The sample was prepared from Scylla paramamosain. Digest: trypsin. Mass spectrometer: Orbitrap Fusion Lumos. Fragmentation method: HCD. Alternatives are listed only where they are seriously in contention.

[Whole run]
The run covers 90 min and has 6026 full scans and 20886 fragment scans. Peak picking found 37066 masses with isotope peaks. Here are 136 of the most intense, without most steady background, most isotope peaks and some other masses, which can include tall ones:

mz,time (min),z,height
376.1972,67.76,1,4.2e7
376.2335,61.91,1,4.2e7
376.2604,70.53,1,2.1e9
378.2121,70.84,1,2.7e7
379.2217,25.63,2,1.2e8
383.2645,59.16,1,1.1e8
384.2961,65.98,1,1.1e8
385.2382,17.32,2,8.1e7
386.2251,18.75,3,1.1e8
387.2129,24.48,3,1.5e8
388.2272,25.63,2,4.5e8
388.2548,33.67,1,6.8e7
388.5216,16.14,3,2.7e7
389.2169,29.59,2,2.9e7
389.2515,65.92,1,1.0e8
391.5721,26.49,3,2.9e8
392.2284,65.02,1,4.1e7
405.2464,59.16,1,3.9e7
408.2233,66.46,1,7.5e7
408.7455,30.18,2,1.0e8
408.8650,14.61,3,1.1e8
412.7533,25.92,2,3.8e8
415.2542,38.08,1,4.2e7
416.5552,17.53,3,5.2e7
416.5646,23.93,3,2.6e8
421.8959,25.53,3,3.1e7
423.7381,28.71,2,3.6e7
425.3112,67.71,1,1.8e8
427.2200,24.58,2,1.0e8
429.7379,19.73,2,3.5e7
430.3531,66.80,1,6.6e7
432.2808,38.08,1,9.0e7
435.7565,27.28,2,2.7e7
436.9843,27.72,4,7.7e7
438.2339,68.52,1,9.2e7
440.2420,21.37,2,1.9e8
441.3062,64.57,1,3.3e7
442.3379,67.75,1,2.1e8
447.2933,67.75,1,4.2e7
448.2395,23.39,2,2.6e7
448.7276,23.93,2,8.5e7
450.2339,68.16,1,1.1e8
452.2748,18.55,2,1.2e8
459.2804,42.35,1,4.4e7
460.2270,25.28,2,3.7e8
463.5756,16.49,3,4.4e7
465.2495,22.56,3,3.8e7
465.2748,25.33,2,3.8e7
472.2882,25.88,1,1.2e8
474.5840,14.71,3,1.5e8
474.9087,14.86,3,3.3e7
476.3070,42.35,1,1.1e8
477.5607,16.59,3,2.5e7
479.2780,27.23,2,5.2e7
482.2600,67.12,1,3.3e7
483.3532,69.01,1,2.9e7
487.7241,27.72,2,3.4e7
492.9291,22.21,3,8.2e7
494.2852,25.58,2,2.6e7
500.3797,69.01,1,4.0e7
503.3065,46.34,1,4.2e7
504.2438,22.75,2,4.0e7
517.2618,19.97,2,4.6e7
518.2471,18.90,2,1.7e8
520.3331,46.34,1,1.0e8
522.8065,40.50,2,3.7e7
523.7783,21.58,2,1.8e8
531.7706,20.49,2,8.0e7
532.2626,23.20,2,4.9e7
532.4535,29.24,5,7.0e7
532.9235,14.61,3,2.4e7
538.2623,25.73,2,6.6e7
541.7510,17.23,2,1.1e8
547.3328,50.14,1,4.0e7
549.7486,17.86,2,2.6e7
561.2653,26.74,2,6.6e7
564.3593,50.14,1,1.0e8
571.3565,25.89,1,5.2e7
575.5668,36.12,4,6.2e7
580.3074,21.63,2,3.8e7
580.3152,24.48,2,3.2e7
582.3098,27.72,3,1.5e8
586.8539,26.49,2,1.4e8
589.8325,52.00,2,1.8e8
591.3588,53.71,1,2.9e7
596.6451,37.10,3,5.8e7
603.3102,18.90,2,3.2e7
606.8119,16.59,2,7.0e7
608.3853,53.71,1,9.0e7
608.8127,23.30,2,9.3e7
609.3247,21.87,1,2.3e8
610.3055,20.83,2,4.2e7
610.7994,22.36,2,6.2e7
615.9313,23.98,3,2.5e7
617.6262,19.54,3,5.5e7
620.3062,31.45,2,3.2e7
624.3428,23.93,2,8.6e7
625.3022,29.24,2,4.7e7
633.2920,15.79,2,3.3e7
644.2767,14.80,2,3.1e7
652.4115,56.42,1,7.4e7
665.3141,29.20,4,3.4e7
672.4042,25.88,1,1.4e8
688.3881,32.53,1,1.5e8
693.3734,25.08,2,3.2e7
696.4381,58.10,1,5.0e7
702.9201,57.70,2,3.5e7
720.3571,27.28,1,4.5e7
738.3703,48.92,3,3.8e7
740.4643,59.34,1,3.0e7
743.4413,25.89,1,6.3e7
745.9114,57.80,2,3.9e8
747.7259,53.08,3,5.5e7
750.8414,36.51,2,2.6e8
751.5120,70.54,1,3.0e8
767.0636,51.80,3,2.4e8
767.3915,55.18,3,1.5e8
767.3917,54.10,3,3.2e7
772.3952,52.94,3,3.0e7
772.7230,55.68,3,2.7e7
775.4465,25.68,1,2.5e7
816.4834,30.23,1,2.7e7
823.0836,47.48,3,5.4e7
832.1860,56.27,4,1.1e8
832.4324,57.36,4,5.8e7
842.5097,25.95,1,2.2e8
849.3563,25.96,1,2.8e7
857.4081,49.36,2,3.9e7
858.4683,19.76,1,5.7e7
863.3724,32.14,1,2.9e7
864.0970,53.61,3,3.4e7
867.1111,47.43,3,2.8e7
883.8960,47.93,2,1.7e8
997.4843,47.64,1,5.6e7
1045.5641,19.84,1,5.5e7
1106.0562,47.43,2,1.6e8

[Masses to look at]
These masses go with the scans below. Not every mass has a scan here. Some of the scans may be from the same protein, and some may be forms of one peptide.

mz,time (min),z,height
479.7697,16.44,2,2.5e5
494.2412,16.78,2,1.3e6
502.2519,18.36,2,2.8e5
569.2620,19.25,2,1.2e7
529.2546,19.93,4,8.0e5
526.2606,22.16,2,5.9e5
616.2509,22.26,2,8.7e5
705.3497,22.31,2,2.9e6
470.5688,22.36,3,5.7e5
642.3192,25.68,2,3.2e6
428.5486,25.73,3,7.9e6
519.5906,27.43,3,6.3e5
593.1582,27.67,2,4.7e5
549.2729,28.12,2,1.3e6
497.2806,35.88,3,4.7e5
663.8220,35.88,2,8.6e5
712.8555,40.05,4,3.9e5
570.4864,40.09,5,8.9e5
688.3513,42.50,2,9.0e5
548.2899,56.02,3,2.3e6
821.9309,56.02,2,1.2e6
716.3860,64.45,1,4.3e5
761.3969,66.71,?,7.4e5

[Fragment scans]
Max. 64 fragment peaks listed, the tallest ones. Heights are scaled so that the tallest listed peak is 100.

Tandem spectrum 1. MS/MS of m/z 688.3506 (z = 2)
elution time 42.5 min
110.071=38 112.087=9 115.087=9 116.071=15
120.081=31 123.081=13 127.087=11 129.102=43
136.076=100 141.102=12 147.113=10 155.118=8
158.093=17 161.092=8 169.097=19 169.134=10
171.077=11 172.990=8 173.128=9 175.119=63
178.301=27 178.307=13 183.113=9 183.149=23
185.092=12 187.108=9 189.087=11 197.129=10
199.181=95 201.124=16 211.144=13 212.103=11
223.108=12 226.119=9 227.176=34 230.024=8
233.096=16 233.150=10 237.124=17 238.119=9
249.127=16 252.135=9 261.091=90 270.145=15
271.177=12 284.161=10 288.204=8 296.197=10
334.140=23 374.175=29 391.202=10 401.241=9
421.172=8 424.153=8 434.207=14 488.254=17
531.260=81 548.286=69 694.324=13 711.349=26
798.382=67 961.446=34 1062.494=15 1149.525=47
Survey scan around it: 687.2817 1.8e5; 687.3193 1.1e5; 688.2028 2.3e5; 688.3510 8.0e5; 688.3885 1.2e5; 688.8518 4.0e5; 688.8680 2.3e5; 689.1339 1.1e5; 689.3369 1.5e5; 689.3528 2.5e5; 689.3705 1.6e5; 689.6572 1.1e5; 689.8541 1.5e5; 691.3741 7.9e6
Matches:
  ILSTYSYPM(+31.99)LR 0.85
  none of these 0.15
From: Annexin (O3P69_015822, A0AAW0T7Q6)
Fragment ions: imm(R-NH3) = 112.087, imm(Y) = 136.076, y1-NH3 = 158.093, int ST-CO = 161.092, int ST-H2O = 171.077, int LS-CO = 173.128, y1 = 175.119, int LS-H2O = 183.113, int ST = 189.087, a2 = 199.181, int LS = 201.124, b2 = 227.176, int PM(+31.99)-CO = 233.096, int PM(+31.99) = 261.091, y2-NH3 = 271.177, y2 = 288.204, b3-H2O = 296.197, int PM(+31.99)L = 374.175, int YPM(+31.99) = 424.153, y3-NH3 = 434.207, y4-NH3 = 531.260, y4 = 548.286, y5-NH3 = 694.324, y5 = 711.349, y6 = 798.382, y7 = 961.446, y8 = 1062.494, y9 = 1149.525

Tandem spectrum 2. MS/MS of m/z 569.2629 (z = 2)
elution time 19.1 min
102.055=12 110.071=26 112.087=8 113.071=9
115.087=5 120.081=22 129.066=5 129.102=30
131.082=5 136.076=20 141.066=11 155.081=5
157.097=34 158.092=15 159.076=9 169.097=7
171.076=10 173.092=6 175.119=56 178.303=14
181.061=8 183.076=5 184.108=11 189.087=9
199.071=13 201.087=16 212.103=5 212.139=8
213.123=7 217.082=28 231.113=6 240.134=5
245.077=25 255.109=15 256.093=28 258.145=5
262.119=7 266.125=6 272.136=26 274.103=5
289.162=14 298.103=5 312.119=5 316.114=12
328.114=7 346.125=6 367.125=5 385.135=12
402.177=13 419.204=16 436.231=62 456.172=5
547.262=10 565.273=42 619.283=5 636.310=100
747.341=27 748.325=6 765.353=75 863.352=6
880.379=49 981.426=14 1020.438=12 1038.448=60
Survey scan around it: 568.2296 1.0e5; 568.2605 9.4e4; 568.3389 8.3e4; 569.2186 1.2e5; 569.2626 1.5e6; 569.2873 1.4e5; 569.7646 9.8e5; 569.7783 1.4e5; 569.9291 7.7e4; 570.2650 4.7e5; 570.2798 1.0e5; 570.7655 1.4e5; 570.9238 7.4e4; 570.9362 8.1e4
Matches:
  VGTDEAEFNR 0.99
From: Annexin (O3P69_015822, A0AAW0T7Q6)
Fragment ions: imm(E) = 102.055, imm(R-NH3) = 112.087, imm(F) = 120.081, a2 = 129.102, int GT-CO = 131.082, int GT-H2O = 141.066, b2 = 157.097, y1-NH3 = 158.092, int GT = 159.076, int EA-CO = 173.092, y1 = 175.119, int EA-H2O = 183.076, int TD-CO = 189.087, int TD-H2O = 199.071, int EA = 201.087, int TD = 217.082, b3-H2O = 240.134, int DE = 245.077, int GTD-H2O = 256.093, b3 = 258.145, int FN = 262.119, y2-NH3 = 272.136, int GTD = 274.103, y2 = 289.162, int DEA-H2O = 298.103, int DEA = 316.114, int TDE-H2O = 328.114, int TDE = 346.125, y3-NH3 = 419.204, y3 = 436.231, y4-H2O = 547.262, y4 = 565.273, y5-NH3 = 619.283, y5 = 636.310, y6-H2O = 747.341, y6-NH3 = 748.325, y6 = 765.353, y7-NH3 = 863.352, y7 = 880.379, y8 = 981.426, y9-H2O = 1020.438, y9 = 1038.448

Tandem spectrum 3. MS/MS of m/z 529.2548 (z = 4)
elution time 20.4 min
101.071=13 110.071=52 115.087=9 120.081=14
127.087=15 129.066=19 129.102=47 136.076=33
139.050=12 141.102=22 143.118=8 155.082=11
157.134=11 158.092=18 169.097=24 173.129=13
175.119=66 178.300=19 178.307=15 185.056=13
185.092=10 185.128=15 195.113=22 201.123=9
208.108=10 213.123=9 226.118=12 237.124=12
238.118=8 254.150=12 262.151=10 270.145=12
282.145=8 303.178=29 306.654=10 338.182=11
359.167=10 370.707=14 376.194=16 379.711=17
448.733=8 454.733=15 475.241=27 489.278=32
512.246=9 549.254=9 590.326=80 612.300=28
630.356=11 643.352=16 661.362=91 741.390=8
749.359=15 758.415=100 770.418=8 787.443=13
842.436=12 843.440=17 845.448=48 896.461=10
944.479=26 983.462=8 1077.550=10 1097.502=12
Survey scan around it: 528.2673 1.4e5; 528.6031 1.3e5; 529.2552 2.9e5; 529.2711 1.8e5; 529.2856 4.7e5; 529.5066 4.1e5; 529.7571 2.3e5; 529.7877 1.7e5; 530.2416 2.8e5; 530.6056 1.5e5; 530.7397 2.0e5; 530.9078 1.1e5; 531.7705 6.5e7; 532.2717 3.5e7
Matches:
  DNQSLM(+15.99)AIKNAYHHHYR 0.90
From: Annexin (O3P69_015822, A0AAW0T7Q6)
Fragment ions: imm(Q) = 101.071, imm(H) = 110.071, imm(Y) = 136.076, y1-NH3 = 158.092, y1 = 175.119, y4^2 = 306.654, y2 = 338.182, y3 = 475.241, y8^2 = 549.254, y4 = 612.300, y5 = 749.359, y7 = 983.462, y8 = 1097.502

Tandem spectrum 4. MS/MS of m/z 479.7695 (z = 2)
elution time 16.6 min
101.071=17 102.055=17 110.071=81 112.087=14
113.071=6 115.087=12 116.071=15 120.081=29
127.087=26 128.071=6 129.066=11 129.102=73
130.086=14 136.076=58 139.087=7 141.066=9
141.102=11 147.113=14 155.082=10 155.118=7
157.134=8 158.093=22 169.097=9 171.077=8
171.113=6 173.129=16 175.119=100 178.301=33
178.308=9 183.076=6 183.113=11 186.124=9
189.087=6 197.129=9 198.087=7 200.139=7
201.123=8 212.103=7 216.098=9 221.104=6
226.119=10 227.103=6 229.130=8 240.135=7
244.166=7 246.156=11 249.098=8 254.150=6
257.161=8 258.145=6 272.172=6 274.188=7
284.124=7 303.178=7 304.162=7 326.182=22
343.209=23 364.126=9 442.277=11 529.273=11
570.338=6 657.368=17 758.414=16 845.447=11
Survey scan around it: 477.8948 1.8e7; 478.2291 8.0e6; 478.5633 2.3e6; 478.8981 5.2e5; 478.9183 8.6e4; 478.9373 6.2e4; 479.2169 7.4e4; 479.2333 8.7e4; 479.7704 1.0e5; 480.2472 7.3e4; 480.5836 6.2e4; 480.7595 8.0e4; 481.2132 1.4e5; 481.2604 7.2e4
Matches:
  LSTSQVPAR 0.99
From: Carnitine O-acetyltransferase (O3P69_010322, A0AAW0TSK7)
Fragment ions: imm(Q) = 101.071, imm(R-NH3) = 112.087, y1-NH3 = 158.093, a2 = 173.129, y1 = 175.119, b2-H2O = 183.113, b2 = 201.123, y2-NH3 = 229.130, y2 = 246.156, y3-NH3 = 326.182, y3 = 343.209, y4 = 442.277, y5 = 570.338, y6 = 657.368, y7 = 758.414, y8 = 845.447

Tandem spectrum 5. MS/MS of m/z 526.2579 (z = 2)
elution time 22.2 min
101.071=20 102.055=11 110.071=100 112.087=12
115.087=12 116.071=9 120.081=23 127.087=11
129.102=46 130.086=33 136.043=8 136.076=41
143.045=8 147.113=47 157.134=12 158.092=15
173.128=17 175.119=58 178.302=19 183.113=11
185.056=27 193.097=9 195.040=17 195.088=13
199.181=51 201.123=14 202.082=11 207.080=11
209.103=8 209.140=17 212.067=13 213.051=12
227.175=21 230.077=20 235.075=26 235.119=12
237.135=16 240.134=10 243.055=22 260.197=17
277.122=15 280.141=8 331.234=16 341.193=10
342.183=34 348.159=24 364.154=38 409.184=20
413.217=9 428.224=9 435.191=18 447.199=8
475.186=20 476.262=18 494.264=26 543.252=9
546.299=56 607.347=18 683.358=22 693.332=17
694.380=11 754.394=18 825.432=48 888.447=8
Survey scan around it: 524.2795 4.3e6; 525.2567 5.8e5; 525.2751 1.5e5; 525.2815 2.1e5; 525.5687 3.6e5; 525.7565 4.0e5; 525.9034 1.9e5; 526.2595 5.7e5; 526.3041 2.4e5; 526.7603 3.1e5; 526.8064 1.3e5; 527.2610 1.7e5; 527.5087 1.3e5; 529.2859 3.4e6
Matches:
  DNQSLM(+31.99)AIK 0.90
From: Annexin (O3P69_015822, A0AAW0T7Q6)
Fragment ions: imm(Q) = 101.071, y1-H2O = 129.102, y1-NH3 = 130.086, y1 = 147.113, a2 = 202.082, b2-H2O = 212.067, b2-NH3 = 213.051, b2 = 230.077, y2 = 260.197, y3 = 331.234, y4 = 494.264, y5 = 607.347, y6 = 694.380

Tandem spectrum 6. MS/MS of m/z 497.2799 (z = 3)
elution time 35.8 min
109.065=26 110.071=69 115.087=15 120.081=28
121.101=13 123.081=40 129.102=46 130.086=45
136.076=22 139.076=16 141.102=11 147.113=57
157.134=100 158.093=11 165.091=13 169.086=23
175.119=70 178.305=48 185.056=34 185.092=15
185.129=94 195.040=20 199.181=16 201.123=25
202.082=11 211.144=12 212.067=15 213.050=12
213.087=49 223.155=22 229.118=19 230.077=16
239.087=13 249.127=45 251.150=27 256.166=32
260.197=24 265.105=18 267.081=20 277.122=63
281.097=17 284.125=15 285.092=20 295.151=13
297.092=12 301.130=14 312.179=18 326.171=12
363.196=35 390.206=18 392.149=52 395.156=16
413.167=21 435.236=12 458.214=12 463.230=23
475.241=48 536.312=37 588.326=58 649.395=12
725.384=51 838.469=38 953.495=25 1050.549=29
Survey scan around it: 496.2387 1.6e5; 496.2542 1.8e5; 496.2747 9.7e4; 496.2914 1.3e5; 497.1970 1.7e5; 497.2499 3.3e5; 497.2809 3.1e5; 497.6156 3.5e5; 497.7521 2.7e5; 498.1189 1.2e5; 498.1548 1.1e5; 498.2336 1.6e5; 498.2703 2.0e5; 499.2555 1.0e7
Matches:
  LAALAPDIHIYHR 0.99
From: Uncharacterized protein (O3P69_013675, A0AAW0SPC9)
Fragment ions: imm(H) = 110.071, imm(Y) = 136.076, a2 = 157.134, y1-NH3 = 158.093, y1 = 175.119, b2 = 185.129, b3 = 256.166, int APD = 284.125, y2-NH3 = 295.151, y2 = 312.179, int PDI = 326.171, y5^2 = 363.196, y3-NH3 = 458.214, int PDIH = 463.230, y3 = 475.241, y4 = 588.326, y5 = 725.384, y6 = 838.469, y7 = 953.495, y8 = 1050.549

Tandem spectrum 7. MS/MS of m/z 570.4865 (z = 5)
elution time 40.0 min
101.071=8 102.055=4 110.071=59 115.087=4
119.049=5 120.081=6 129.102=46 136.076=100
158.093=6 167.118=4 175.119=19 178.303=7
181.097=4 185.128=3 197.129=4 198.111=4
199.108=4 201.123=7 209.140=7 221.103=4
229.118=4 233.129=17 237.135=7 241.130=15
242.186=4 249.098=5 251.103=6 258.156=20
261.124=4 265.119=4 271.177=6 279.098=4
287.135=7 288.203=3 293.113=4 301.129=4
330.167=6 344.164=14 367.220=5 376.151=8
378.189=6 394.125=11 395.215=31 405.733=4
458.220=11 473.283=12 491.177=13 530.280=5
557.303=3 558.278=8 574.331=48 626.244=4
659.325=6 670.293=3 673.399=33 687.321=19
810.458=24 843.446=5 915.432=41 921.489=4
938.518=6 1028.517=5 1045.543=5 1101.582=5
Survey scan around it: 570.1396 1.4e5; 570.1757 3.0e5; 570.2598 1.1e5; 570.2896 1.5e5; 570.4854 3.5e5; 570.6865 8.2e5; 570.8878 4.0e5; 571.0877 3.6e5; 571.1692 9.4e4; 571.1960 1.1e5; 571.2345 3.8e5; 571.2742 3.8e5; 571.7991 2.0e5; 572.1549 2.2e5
Matches:
  TRHYELDLKTPYDDYQHVTGQLR 0.99
From: Discoidal lipoprotein and beta-glucan binding protein (A0A7T1ND56)
Fragment ions: imm(Q) = 101.071, imm(E) = 102.055, imm(H) = 110.071, imm(Y) = 136.076, y1-NH3 = 158.093, y1 = 175.119, int TP-H2O = 181.097, b3^2 = 198.111, int TP = 199.108, int VT = 201.123, int HV-CO = 209.140, int LD = 229.118, int PY-CO = 233.129, int HV = 237.135, b2-NH3 = 241.130, int LK = 242.186, int YD-CO = 251.103, b2 = 258.156, int PY = 261.124, int YE-CO = 265.119, y2-NH3 = 271.177, int YD = 279.098, int TGQ = 287.135, y2 = 288.203, int YE = 293.113, int HY = 301.129, b5^2 = 344.164, a3 = 367.220, int PYD = 376.151, b3-NH3 = 378.189, int YDD = 394.125, b3 = 395.215, y7^2 = 405.733, b7^2 = 458.220, y4 = 473.283, int PYDD = 491.177, a4 = 530.280, y5-NH3 = 557.303, b4 = 558.278, y5 = 574.331, a5 = 659.325, b5-NH3 = 670.293, y6 = 673.399, b5 = 687.321, y7 = 810.458, b7 = 915.432, y8-NH3 = 921.489, y8 = 938.518, b8 = 1028.517, y9 = 1101.582

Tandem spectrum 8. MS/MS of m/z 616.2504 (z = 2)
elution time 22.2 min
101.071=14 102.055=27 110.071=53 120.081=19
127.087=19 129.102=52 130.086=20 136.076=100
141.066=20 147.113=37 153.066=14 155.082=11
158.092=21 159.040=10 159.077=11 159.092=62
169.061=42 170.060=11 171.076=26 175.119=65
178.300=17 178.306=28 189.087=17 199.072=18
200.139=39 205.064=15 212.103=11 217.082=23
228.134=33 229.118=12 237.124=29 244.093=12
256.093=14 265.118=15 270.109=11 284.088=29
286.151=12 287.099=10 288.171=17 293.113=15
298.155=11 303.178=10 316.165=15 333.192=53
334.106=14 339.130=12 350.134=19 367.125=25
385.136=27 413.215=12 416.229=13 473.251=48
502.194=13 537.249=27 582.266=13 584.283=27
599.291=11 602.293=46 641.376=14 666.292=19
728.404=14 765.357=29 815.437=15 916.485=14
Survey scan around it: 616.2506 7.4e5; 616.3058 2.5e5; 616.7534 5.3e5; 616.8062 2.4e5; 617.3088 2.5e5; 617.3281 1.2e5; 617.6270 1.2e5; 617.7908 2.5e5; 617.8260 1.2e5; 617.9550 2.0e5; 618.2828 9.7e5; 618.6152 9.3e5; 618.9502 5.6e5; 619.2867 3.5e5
Matches:
  EGDTYEGM(+15.99)WK 0.90
From: Discoidal lipoprotein and beta-glucan binding protein (A0A7T1ND56)
Fragment ions: a1 = 102.055, y1-H2O = 129.102, y1-NH3 = 130.086, imm(Y) = 136.076, y1 = 147.113, a2 = 159.077, imm(W) = 159.092, b2-H2O = 169.061, b3-H2O = 284.088, y2-NH3 = 316.165, y2 = 333.192, int EGM(+15.99) = 334.106, int YEG = 350.134, b4-H2O = 385.136, y3-CH4SO = 416.229, y4-CH4SO = 473.251, y4 = 537.249, y5-CH4SO = 602.293, y5 = 666.292, y6-CH4SO = 765.357

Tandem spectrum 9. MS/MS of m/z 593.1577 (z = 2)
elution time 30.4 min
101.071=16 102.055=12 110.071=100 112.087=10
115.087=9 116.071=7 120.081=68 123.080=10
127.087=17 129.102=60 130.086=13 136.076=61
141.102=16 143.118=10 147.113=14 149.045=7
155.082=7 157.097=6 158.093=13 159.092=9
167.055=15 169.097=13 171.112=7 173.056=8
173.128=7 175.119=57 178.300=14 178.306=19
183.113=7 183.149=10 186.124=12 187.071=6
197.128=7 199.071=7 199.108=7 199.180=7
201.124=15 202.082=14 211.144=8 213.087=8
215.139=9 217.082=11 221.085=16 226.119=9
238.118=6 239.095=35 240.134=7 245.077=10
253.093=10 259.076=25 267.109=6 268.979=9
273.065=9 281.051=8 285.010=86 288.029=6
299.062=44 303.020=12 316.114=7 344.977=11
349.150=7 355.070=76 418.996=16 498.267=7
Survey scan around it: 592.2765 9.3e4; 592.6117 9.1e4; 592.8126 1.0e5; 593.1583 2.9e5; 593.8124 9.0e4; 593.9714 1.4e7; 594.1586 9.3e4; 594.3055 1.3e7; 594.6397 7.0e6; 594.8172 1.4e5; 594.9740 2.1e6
Matches: no confident match

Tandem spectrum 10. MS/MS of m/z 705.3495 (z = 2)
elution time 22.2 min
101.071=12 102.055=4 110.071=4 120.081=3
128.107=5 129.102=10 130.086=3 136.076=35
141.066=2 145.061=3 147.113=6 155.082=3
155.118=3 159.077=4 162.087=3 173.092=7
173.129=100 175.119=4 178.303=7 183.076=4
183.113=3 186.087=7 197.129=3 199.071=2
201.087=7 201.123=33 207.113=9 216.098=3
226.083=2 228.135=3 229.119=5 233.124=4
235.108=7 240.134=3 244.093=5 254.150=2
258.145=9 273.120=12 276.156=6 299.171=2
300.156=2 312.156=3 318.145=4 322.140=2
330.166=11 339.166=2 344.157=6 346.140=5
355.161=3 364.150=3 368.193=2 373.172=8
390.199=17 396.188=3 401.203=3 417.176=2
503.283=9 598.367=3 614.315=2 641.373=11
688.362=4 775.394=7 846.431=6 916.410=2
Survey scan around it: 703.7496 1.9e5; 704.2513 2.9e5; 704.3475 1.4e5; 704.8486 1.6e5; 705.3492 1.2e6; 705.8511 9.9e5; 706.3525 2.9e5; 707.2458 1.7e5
Matches:
  TVEAYASGQINEK 0.99
From: Discoidal lipoprotein and beta-glucan binding protein (A0A7T1ND56)
Fragment ions: imm(Q) = 101.071, imm(E) = 102.055, y1-H2O = 129.102, y1-NH3 = 130.086, imm(Y) = 136.076, int AS-H2O = 141.066, int SG = 145.061, y1 = 147.113, int AS = 159.077, int EA-CO = 173.092, a2 = 173.129, int EA-H2O = 183.076, b2-H2O = 183.113, int GQ = 186.087, int EA = 201.087, b2 = 201.123, int AY-CO = 207.113, int ASG = 216.098, int NE-H2O = 226.083, int IN = 228.135, int VE = 229.119, int AY = 235.108, int NE = 244.093, y2-H2O = 258.145, int SGQ = 273.120, y2 = 276.156, int GQI = 299.171, int VEA = 300.156, b3-H2O = 312.156, int YAS = 322.140, b3 = 330.166, int ASGQ = 344.157, int EAY-H2O = 346.140, int EAY = 364.150, y3-NH3 = 373.172, y3 = 390.199, b4 = 401.203, y4 = 503.283, y5-NH3 = 614.315, y6 = 688.362, y7 = 775.394, y8 = 846.431

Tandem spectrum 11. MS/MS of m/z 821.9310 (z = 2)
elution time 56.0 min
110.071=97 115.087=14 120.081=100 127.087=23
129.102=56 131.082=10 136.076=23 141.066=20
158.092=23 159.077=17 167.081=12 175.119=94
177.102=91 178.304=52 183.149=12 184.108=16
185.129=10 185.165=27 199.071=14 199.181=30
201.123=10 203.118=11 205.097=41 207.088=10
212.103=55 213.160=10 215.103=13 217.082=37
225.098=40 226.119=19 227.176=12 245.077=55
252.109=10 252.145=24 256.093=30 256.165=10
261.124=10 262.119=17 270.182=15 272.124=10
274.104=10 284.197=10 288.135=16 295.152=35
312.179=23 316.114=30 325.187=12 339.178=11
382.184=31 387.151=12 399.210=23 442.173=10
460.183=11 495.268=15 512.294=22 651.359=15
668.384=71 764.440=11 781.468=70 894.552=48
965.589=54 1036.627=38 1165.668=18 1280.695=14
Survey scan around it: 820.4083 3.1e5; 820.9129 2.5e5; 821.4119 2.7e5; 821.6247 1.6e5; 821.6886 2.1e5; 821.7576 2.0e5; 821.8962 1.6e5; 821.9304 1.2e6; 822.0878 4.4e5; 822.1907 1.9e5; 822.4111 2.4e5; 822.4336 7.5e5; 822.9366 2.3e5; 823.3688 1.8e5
Matches:
  GFGTDEAAIIGVLSHR 0.99
From: Annexin (O3P69_015822, A0AAW0T7Q6)
Fragment ions: imm(H) = 110.071, imm(F) = 120.081, int GT-CO = 131.082, int GT-H2O = 141.066, y1-NH3 = 158.092, int GT = 159.077, y1 = 175.119, a2 = 177.102, int AI = 185.129, int VL-CO = 185.165, int TD-H2O = 199.071, int II-CO = 199.181, int LS = 201.123, b2 = 205.097, int SH-H2O = 207.088, int VL = 213.160, int TD = 217.082, int SH = 225.098, int II = 227.176, int DE = 245.077, int GTD-H2O = 256.093, int AAI = 256.165, b3 = 262.119, int IGV = 270.182, int EAA = 272.124, int GTD = 274.104, int IIG = 284.197, y2-NH3 = 295.152, y2 = 312.179, int DEA = 316.114, y3-NH3 = 382.184, int DEAA = 387.151, y3 = 399.210, b5-H2O = 460.183, y4-NH3 = 495.268, y4 = 512.294, y6-NH3 = 651.359, y6 = 668.384, y7-NH3 = 764.440, y7 = 781.468, y8 = 894.552, y9 = 965.589, y10 = 1036.627, y11 = 1165.668, y12 = 1280.695

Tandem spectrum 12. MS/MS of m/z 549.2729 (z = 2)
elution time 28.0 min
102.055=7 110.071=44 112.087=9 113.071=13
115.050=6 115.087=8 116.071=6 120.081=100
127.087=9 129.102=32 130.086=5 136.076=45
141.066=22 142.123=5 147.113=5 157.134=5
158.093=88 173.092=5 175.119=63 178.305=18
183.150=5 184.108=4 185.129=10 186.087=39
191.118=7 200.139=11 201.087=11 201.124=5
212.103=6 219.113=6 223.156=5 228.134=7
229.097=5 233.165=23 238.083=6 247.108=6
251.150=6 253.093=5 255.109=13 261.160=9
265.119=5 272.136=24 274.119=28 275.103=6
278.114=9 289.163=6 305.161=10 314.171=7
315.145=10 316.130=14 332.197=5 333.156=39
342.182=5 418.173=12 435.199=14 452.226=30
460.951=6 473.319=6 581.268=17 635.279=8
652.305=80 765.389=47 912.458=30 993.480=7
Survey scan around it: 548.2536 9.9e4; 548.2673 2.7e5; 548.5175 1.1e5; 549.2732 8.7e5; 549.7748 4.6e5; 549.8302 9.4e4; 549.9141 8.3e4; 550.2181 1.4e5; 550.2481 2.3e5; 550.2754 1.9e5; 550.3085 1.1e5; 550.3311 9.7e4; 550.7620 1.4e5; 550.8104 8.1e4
Matches:
  NAFIAEYNR 0.99
From: Uncharacterized protein (O3P69_013675, A0AAW0SPC9)
Fragment ions: imm(E) = 102.055, imm(R-NH3) = 112.087, imm(F) = 120.081, imm(Y) = 136.076, int IA-CO = 157.134, a2 = 158.093, int AE-CO = 173.092, y1 = 175.119, int IA = 185.129, b2 = 186.087, int AF-CO = 191.118, int AE = 201.087, int AF = 219.113, int FI-CO = 233.165, int FI = 261.160, y2-NH3 = 272.136, int YN = 278.114, y2 = 289.163, a3 = 305.161, int IAE = 314.171, b3-H2O = 315.145, b3-NH3 = 316.130, int AFI = 332.197, b3 = 333.156, y3-NH3 = 435.199, y3 = 452.226, y4 = 581.268, y5-NH3 = 635.279, y5 = 652.305, y6 = 765.389, y7 = 912.458

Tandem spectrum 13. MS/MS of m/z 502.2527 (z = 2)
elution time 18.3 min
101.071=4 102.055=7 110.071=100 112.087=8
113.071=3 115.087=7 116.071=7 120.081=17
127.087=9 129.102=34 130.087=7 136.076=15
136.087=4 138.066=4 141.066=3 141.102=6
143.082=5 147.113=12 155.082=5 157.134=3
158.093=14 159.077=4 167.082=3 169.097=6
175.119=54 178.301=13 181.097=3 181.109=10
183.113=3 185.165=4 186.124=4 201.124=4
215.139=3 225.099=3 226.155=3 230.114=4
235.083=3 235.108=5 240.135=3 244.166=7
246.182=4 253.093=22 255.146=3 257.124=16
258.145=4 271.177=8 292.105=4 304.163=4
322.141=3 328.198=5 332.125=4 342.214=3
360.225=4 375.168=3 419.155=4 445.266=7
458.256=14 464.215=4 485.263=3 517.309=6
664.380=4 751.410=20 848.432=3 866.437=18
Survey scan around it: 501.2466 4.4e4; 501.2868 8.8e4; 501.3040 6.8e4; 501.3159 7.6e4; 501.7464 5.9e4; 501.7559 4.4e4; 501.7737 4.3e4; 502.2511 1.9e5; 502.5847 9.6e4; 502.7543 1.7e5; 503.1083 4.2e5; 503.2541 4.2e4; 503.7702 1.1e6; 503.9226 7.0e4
Matches:
  HDSFSAAIR 0.99
From: Discoidal lipoprotein and beta-glucan binding protein (A0A7T1ND56)
Fragment ions: imm(H) = 110.071, imm(R-NH3) = 112.087, int AA-CO = 115.087, imm(F) = 120.081, int SA-H2O = 141.066, int AA = 143.082, y1-NH3 = 158.093, int SA = 159.077, y1 = 175.119, a2 = 225.099, int SAA = 230.114, b2-H2O = 235.083, int SF = 235.108, b2 = 253.093, y2-NH3 = 271.177, int SFS = 322.141, y3-NH3 = 342.214, y5 = 517.309, y6 = 664.380, y7 = 751.410, y8-H2O = 848.432, y8 = 866.437

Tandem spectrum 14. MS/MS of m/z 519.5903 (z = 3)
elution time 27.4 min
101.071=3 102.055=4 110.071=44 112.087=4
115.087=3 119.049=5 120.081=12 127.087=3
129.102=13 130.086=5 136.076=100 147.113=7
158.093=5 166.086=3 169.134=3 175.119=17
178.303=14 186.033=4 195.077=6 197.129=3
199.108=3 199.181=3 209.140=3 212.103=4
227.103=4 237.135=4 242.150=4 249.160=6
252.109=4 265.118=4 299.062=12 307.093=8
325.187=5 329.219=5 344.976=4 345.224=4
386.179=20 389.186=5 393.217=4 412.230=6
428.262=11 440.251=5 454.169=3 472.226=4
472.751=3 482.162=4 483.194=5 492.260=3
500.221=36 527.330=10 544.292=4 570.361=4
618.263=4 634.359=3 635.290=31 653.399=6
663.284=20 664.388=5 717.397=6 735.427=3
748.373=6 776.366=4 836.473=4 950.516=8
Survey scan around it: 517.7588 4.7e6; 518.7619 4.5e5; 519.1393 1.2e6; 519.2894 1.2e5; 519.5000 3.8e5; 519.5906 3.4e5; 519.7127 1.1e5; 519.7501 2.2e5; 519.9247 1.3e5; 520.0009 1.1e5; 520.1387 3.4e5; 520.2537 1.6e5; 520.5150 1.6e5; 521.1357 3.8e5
Matches:
  RNDNYLM(+15.99)LQM(+15.99)VK 0.99
From: Discoidal lipoprotein and beta-glucan binding protein (A0A7T1ND56)
Fragment ions: imm(Q) = 101.071, imm(R-NH3) = 112.087, y1-H2O = 129.102, y1-NH3 = 130.086, imm(Y) = 136.076, y1 = 147.113, int LQ = 242.150, y3-CH4SO = 329.219, b3 = 386.179, int M(+15.99)LQ = 389.186, y3 = 393.217, a4 = 472.226, b4-NH3 = 483.194, b4 = 500.221, y5-CH4SO = 570.361, y5 = 634.359, a5 = 635.290, b5 = 663.284, y6-CH4SO = 717.397, a6 = 748.373, b6 = 776.366

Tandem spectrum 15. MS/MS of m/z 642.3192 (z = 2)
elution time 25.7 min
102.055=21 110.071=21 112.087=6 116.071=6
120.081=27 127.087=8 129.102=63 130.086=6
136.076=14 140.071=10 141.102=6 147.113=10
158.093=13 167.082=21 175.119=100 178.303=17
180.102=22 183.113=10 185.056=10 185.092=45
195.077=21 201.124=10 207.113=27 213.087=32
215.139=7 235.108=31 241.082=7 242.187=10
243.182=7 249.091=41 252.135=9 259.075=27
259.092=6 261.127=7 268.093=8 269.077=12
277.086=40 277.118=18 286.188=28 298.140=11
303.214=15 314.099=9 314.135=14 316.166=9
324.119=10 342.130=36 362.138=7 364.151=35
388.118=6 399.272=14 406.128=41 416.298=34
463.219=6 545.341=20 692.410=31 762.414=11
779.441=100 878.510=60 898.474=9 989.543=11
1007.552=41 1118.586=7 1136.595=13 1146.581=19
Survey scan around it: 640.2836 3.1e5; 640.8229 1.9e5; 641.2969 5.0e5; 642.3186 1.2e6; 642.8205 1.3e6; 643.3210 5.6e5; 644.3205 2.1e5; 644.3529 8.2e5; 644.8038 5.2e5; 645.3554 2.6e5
Matches:
  M(+15.99)EEVSFEIKR 0.99
From: Discoidal lipoprotein and beta-glucan binding protein (A0A7T1ND56)
Fragment ions: imm(E) = 102.055, imm(R-NH3) = 112.087, imm(F) = 120.081, y1-NH3 = 158.093, y1 = 175.119, int SF-CO = 207.113, b2-CH4SO = 213.087, int SF = 235.108, int EE-H2O = 241.082, int IK = 242.187, a2 = 249.091, b2-H2O = 259.075, int EE = 259.092, b2 = 277.086, int FE = 277.118, y2-NH3 = 286.188, y2 = 303.214, b3-CH4SO = 342.130, int SFE = 364.151, b3-H2O = 388.118, y3-NH3 = 399.272, b3 = 406.128, y3 = 416.298, int EVSF = 463.219, y4 = 545.341, y5 = 692.410, y6-NH3 = 762.414, y6 = 779.441, y7 = 878.510, y8-H2O = 989.543, y8 = 1007.552, y9-H2O = 1118.586, y9 = 1136.595

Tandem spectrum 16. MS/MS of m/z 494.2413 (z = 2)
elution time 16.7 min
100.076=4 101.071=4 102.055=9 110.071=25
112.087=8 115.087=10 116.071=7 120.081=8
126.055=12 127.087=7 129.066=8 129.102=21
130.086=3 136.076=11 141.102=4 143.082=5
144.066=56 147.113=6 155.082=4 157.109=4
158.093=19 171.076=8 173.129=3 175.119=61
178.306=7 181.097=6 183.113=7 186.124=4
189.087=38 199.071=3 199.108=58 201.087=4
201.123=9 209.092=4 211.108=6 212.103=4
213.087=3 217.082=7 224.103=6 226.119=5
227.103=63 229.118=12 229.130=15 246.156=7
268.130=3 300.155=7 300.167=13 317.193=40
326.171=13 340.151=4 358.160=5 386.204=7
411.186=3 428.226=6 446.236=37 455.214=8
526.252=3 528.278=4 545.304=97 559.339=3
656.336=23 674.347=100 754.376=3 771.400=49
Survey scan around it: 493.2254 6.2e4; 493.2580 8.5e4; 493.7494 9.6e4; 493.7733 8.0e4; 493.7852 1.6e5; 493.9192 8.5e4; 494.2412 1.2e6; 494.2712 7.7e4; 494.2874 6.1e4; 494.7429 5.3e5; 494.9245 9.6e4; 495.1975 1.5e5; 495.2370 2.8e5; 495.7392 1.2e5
Matches:
  DTPEVEAAR 0.99
From: Uncharacterized protein (O3P69_013675, A0AAW0SPC9)
Fragment ions: imm(E) = 102.055, imm(R-NH3) = 112.087, int AA-CO = 115.087, int AA = 143.082, y1-H2O = 157.109, y1-NH3 = 158.093, y1 = 175.119, int TP-H2O = 181.097, a2 = 189.087, b2-H2O = 199.071, int TP = 199.108, int EA = 201.087, int EV-CO = 201.123, int PE-H2O = 209.092, int EV-H2O = 211.108, b2 = 217.082, int PE = 227.103, int EV = 229.118, y2-NH3 = 229.130, y2 = 246.156, int VEA = 300.155, y3-NH3 = 300.167, y3 = 317.193, int PEV = 326.171, int EVE-H2O = 340.151, int EVE = 358.160, y7^2 = 386.204, y4-H2O = 428.226, y4 = 446.236, int PEVE = 455.214, int PEVEA = 526.252, y5-NH3 = 528.278, y5 = 545.304, y6-H2O = 656.336, y6 = 674.347, y7-NH3 = 754.376, y7 = 771.400

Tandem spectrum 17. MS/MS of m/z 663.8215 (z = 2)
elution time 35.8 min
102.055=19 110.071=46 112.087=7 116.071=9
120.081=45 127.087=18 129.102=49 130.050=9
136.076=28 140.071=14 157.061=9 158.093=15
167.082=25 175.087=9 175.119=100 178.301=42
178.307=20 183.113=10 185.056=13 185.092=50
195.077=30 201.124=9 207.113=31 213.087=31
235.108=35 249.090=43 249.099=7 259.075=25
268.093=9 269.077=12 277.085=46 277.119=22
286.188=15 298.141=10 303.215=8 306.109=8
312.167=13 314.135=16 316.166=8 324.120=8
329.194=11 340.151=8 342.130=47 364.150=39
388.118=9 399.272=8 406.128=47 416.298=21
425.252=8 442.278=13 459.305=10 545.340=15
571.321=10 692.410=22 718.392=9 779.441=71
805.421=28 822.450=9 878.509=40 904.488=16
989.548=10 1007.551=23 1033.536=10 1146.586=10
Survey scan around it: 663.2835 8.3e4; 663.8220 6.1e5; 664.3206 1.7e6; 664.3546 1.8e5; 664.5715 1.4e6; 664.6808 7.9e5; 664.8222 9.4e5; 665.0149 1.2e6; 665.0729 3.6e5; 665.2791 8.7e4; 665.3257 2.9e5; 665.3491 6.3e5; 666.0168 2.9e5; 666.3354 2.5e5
Matches: unassigned

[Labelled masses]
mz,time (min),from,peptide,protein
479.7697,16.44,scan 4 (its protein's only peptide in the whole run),LSTSQVPAR,Carnitine O-acetyltransferase (A0AAW0TSK7) (rests on one peptide)
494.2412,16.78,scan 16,DTPEVEAAR,Uncharacterized protein (A0AAW0SPC9)
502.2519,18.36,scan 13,HDSFSAAIR,Discoidal lipoprotein and beta-glucan binding protein (A0A7T1ND56)
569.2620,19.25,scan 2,VGTDEAEFNR,Annexin (A0AAW0T7Q6)
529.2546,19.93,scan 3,DNQSLM(+15.99)AIKNAYHHHYR,Annexin (A0AAW0T7Q6)
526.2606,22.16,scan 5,DNQSLM(+31.99)AIK,Annexin (A0AAW0T7Q6)
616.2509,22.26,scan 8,EGDTYEGM(+15.99)WK,Discoidal lipoprotein and beta-glucan binding protein (A0A7T1ND56)
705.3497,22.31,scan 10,TVEAYASGQINEK,Discoidal lipoprotein and beta-glucan binding protein (A0A7T1ND56)
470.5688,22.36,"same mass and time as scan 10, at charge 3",TVEAYASGQINEK,Discoidal lipoprotein and beta-glucan binding protein (A0A7T1ND56)
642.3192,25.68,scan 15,M(+15.99)EEVSFEIKR,Discoidal lipoprotein and beta-glucan binding protein (A0A7T1ND56)
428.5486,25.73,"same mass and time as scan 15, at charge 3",M(+15.99)EEVSFEIKR,Discoidal lipoprotein and beta-glucan binding protein (A0A7T1ND56)
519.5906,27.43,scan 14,RNDNYLM(+15.99)LQM(+15.99)VK,Discoidal lipoprotein and beta-glucan binding protein (A0A7T1ND56)
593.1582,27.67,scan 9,unlabelled,-
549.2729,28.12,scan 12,NAFIAEYNR,Uncharacterized protein (A0AAW0SPC9)
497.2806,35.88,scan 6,LAALAPDIHIYHR,Uncharacterized protein (A0AAW0SPC9)
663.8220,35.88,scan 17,unlabelled,-
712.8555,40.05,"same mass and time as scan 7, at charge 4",TRHYELDLKTPYDDYQHVTGQLR,Discoidal lipoprotein and beta-glucan binding protein (A0A7T1ND56)
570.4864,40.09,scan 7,TRHYELDLKTPYDDYQHVTGQLR,Discoidal lipoprotein and beta-glucan binding protein (A0A7T1ND56)
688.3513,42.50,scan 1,ILSTYSYPM(+31.99)LR,Annexin (A0AAW0T7Q6)
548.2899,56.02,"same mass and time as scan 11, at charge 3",GFGTDEAAIIGVLSHR,Annexin (A0AAW0T7Q6)
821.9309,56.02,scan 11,GFGTDEAAIIGVLSHR,Annexin (A0AAW0T7Q6)
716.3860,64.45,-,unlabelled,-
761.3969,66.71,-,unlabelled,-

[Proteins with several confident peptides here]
- Scans 1, 2, 3, 5 and 11: 5 peptides of Annexin (O3P69_015822, A0AAW0T7Q6). These scans cover residues 258-273, 359-375 and 427-447 of its 558 residues.
- Scans 6, 12 and 16: 3 peptides of Uncharacterized protein (O3P69_013675, A0AAW0SPC9). These scans cover residues 22-39 and 43-55 of its 201 residues.
- Scans 7, 8, 10, 13, 14 and 15: 6 peptides of Discoidal lipoprotein and beta-glucan binding protein (A0A7T1ND56). These scans cover residues 2401-2409, 3026-3057, 3088-3100 and 3116-3138 of its 4831 residues.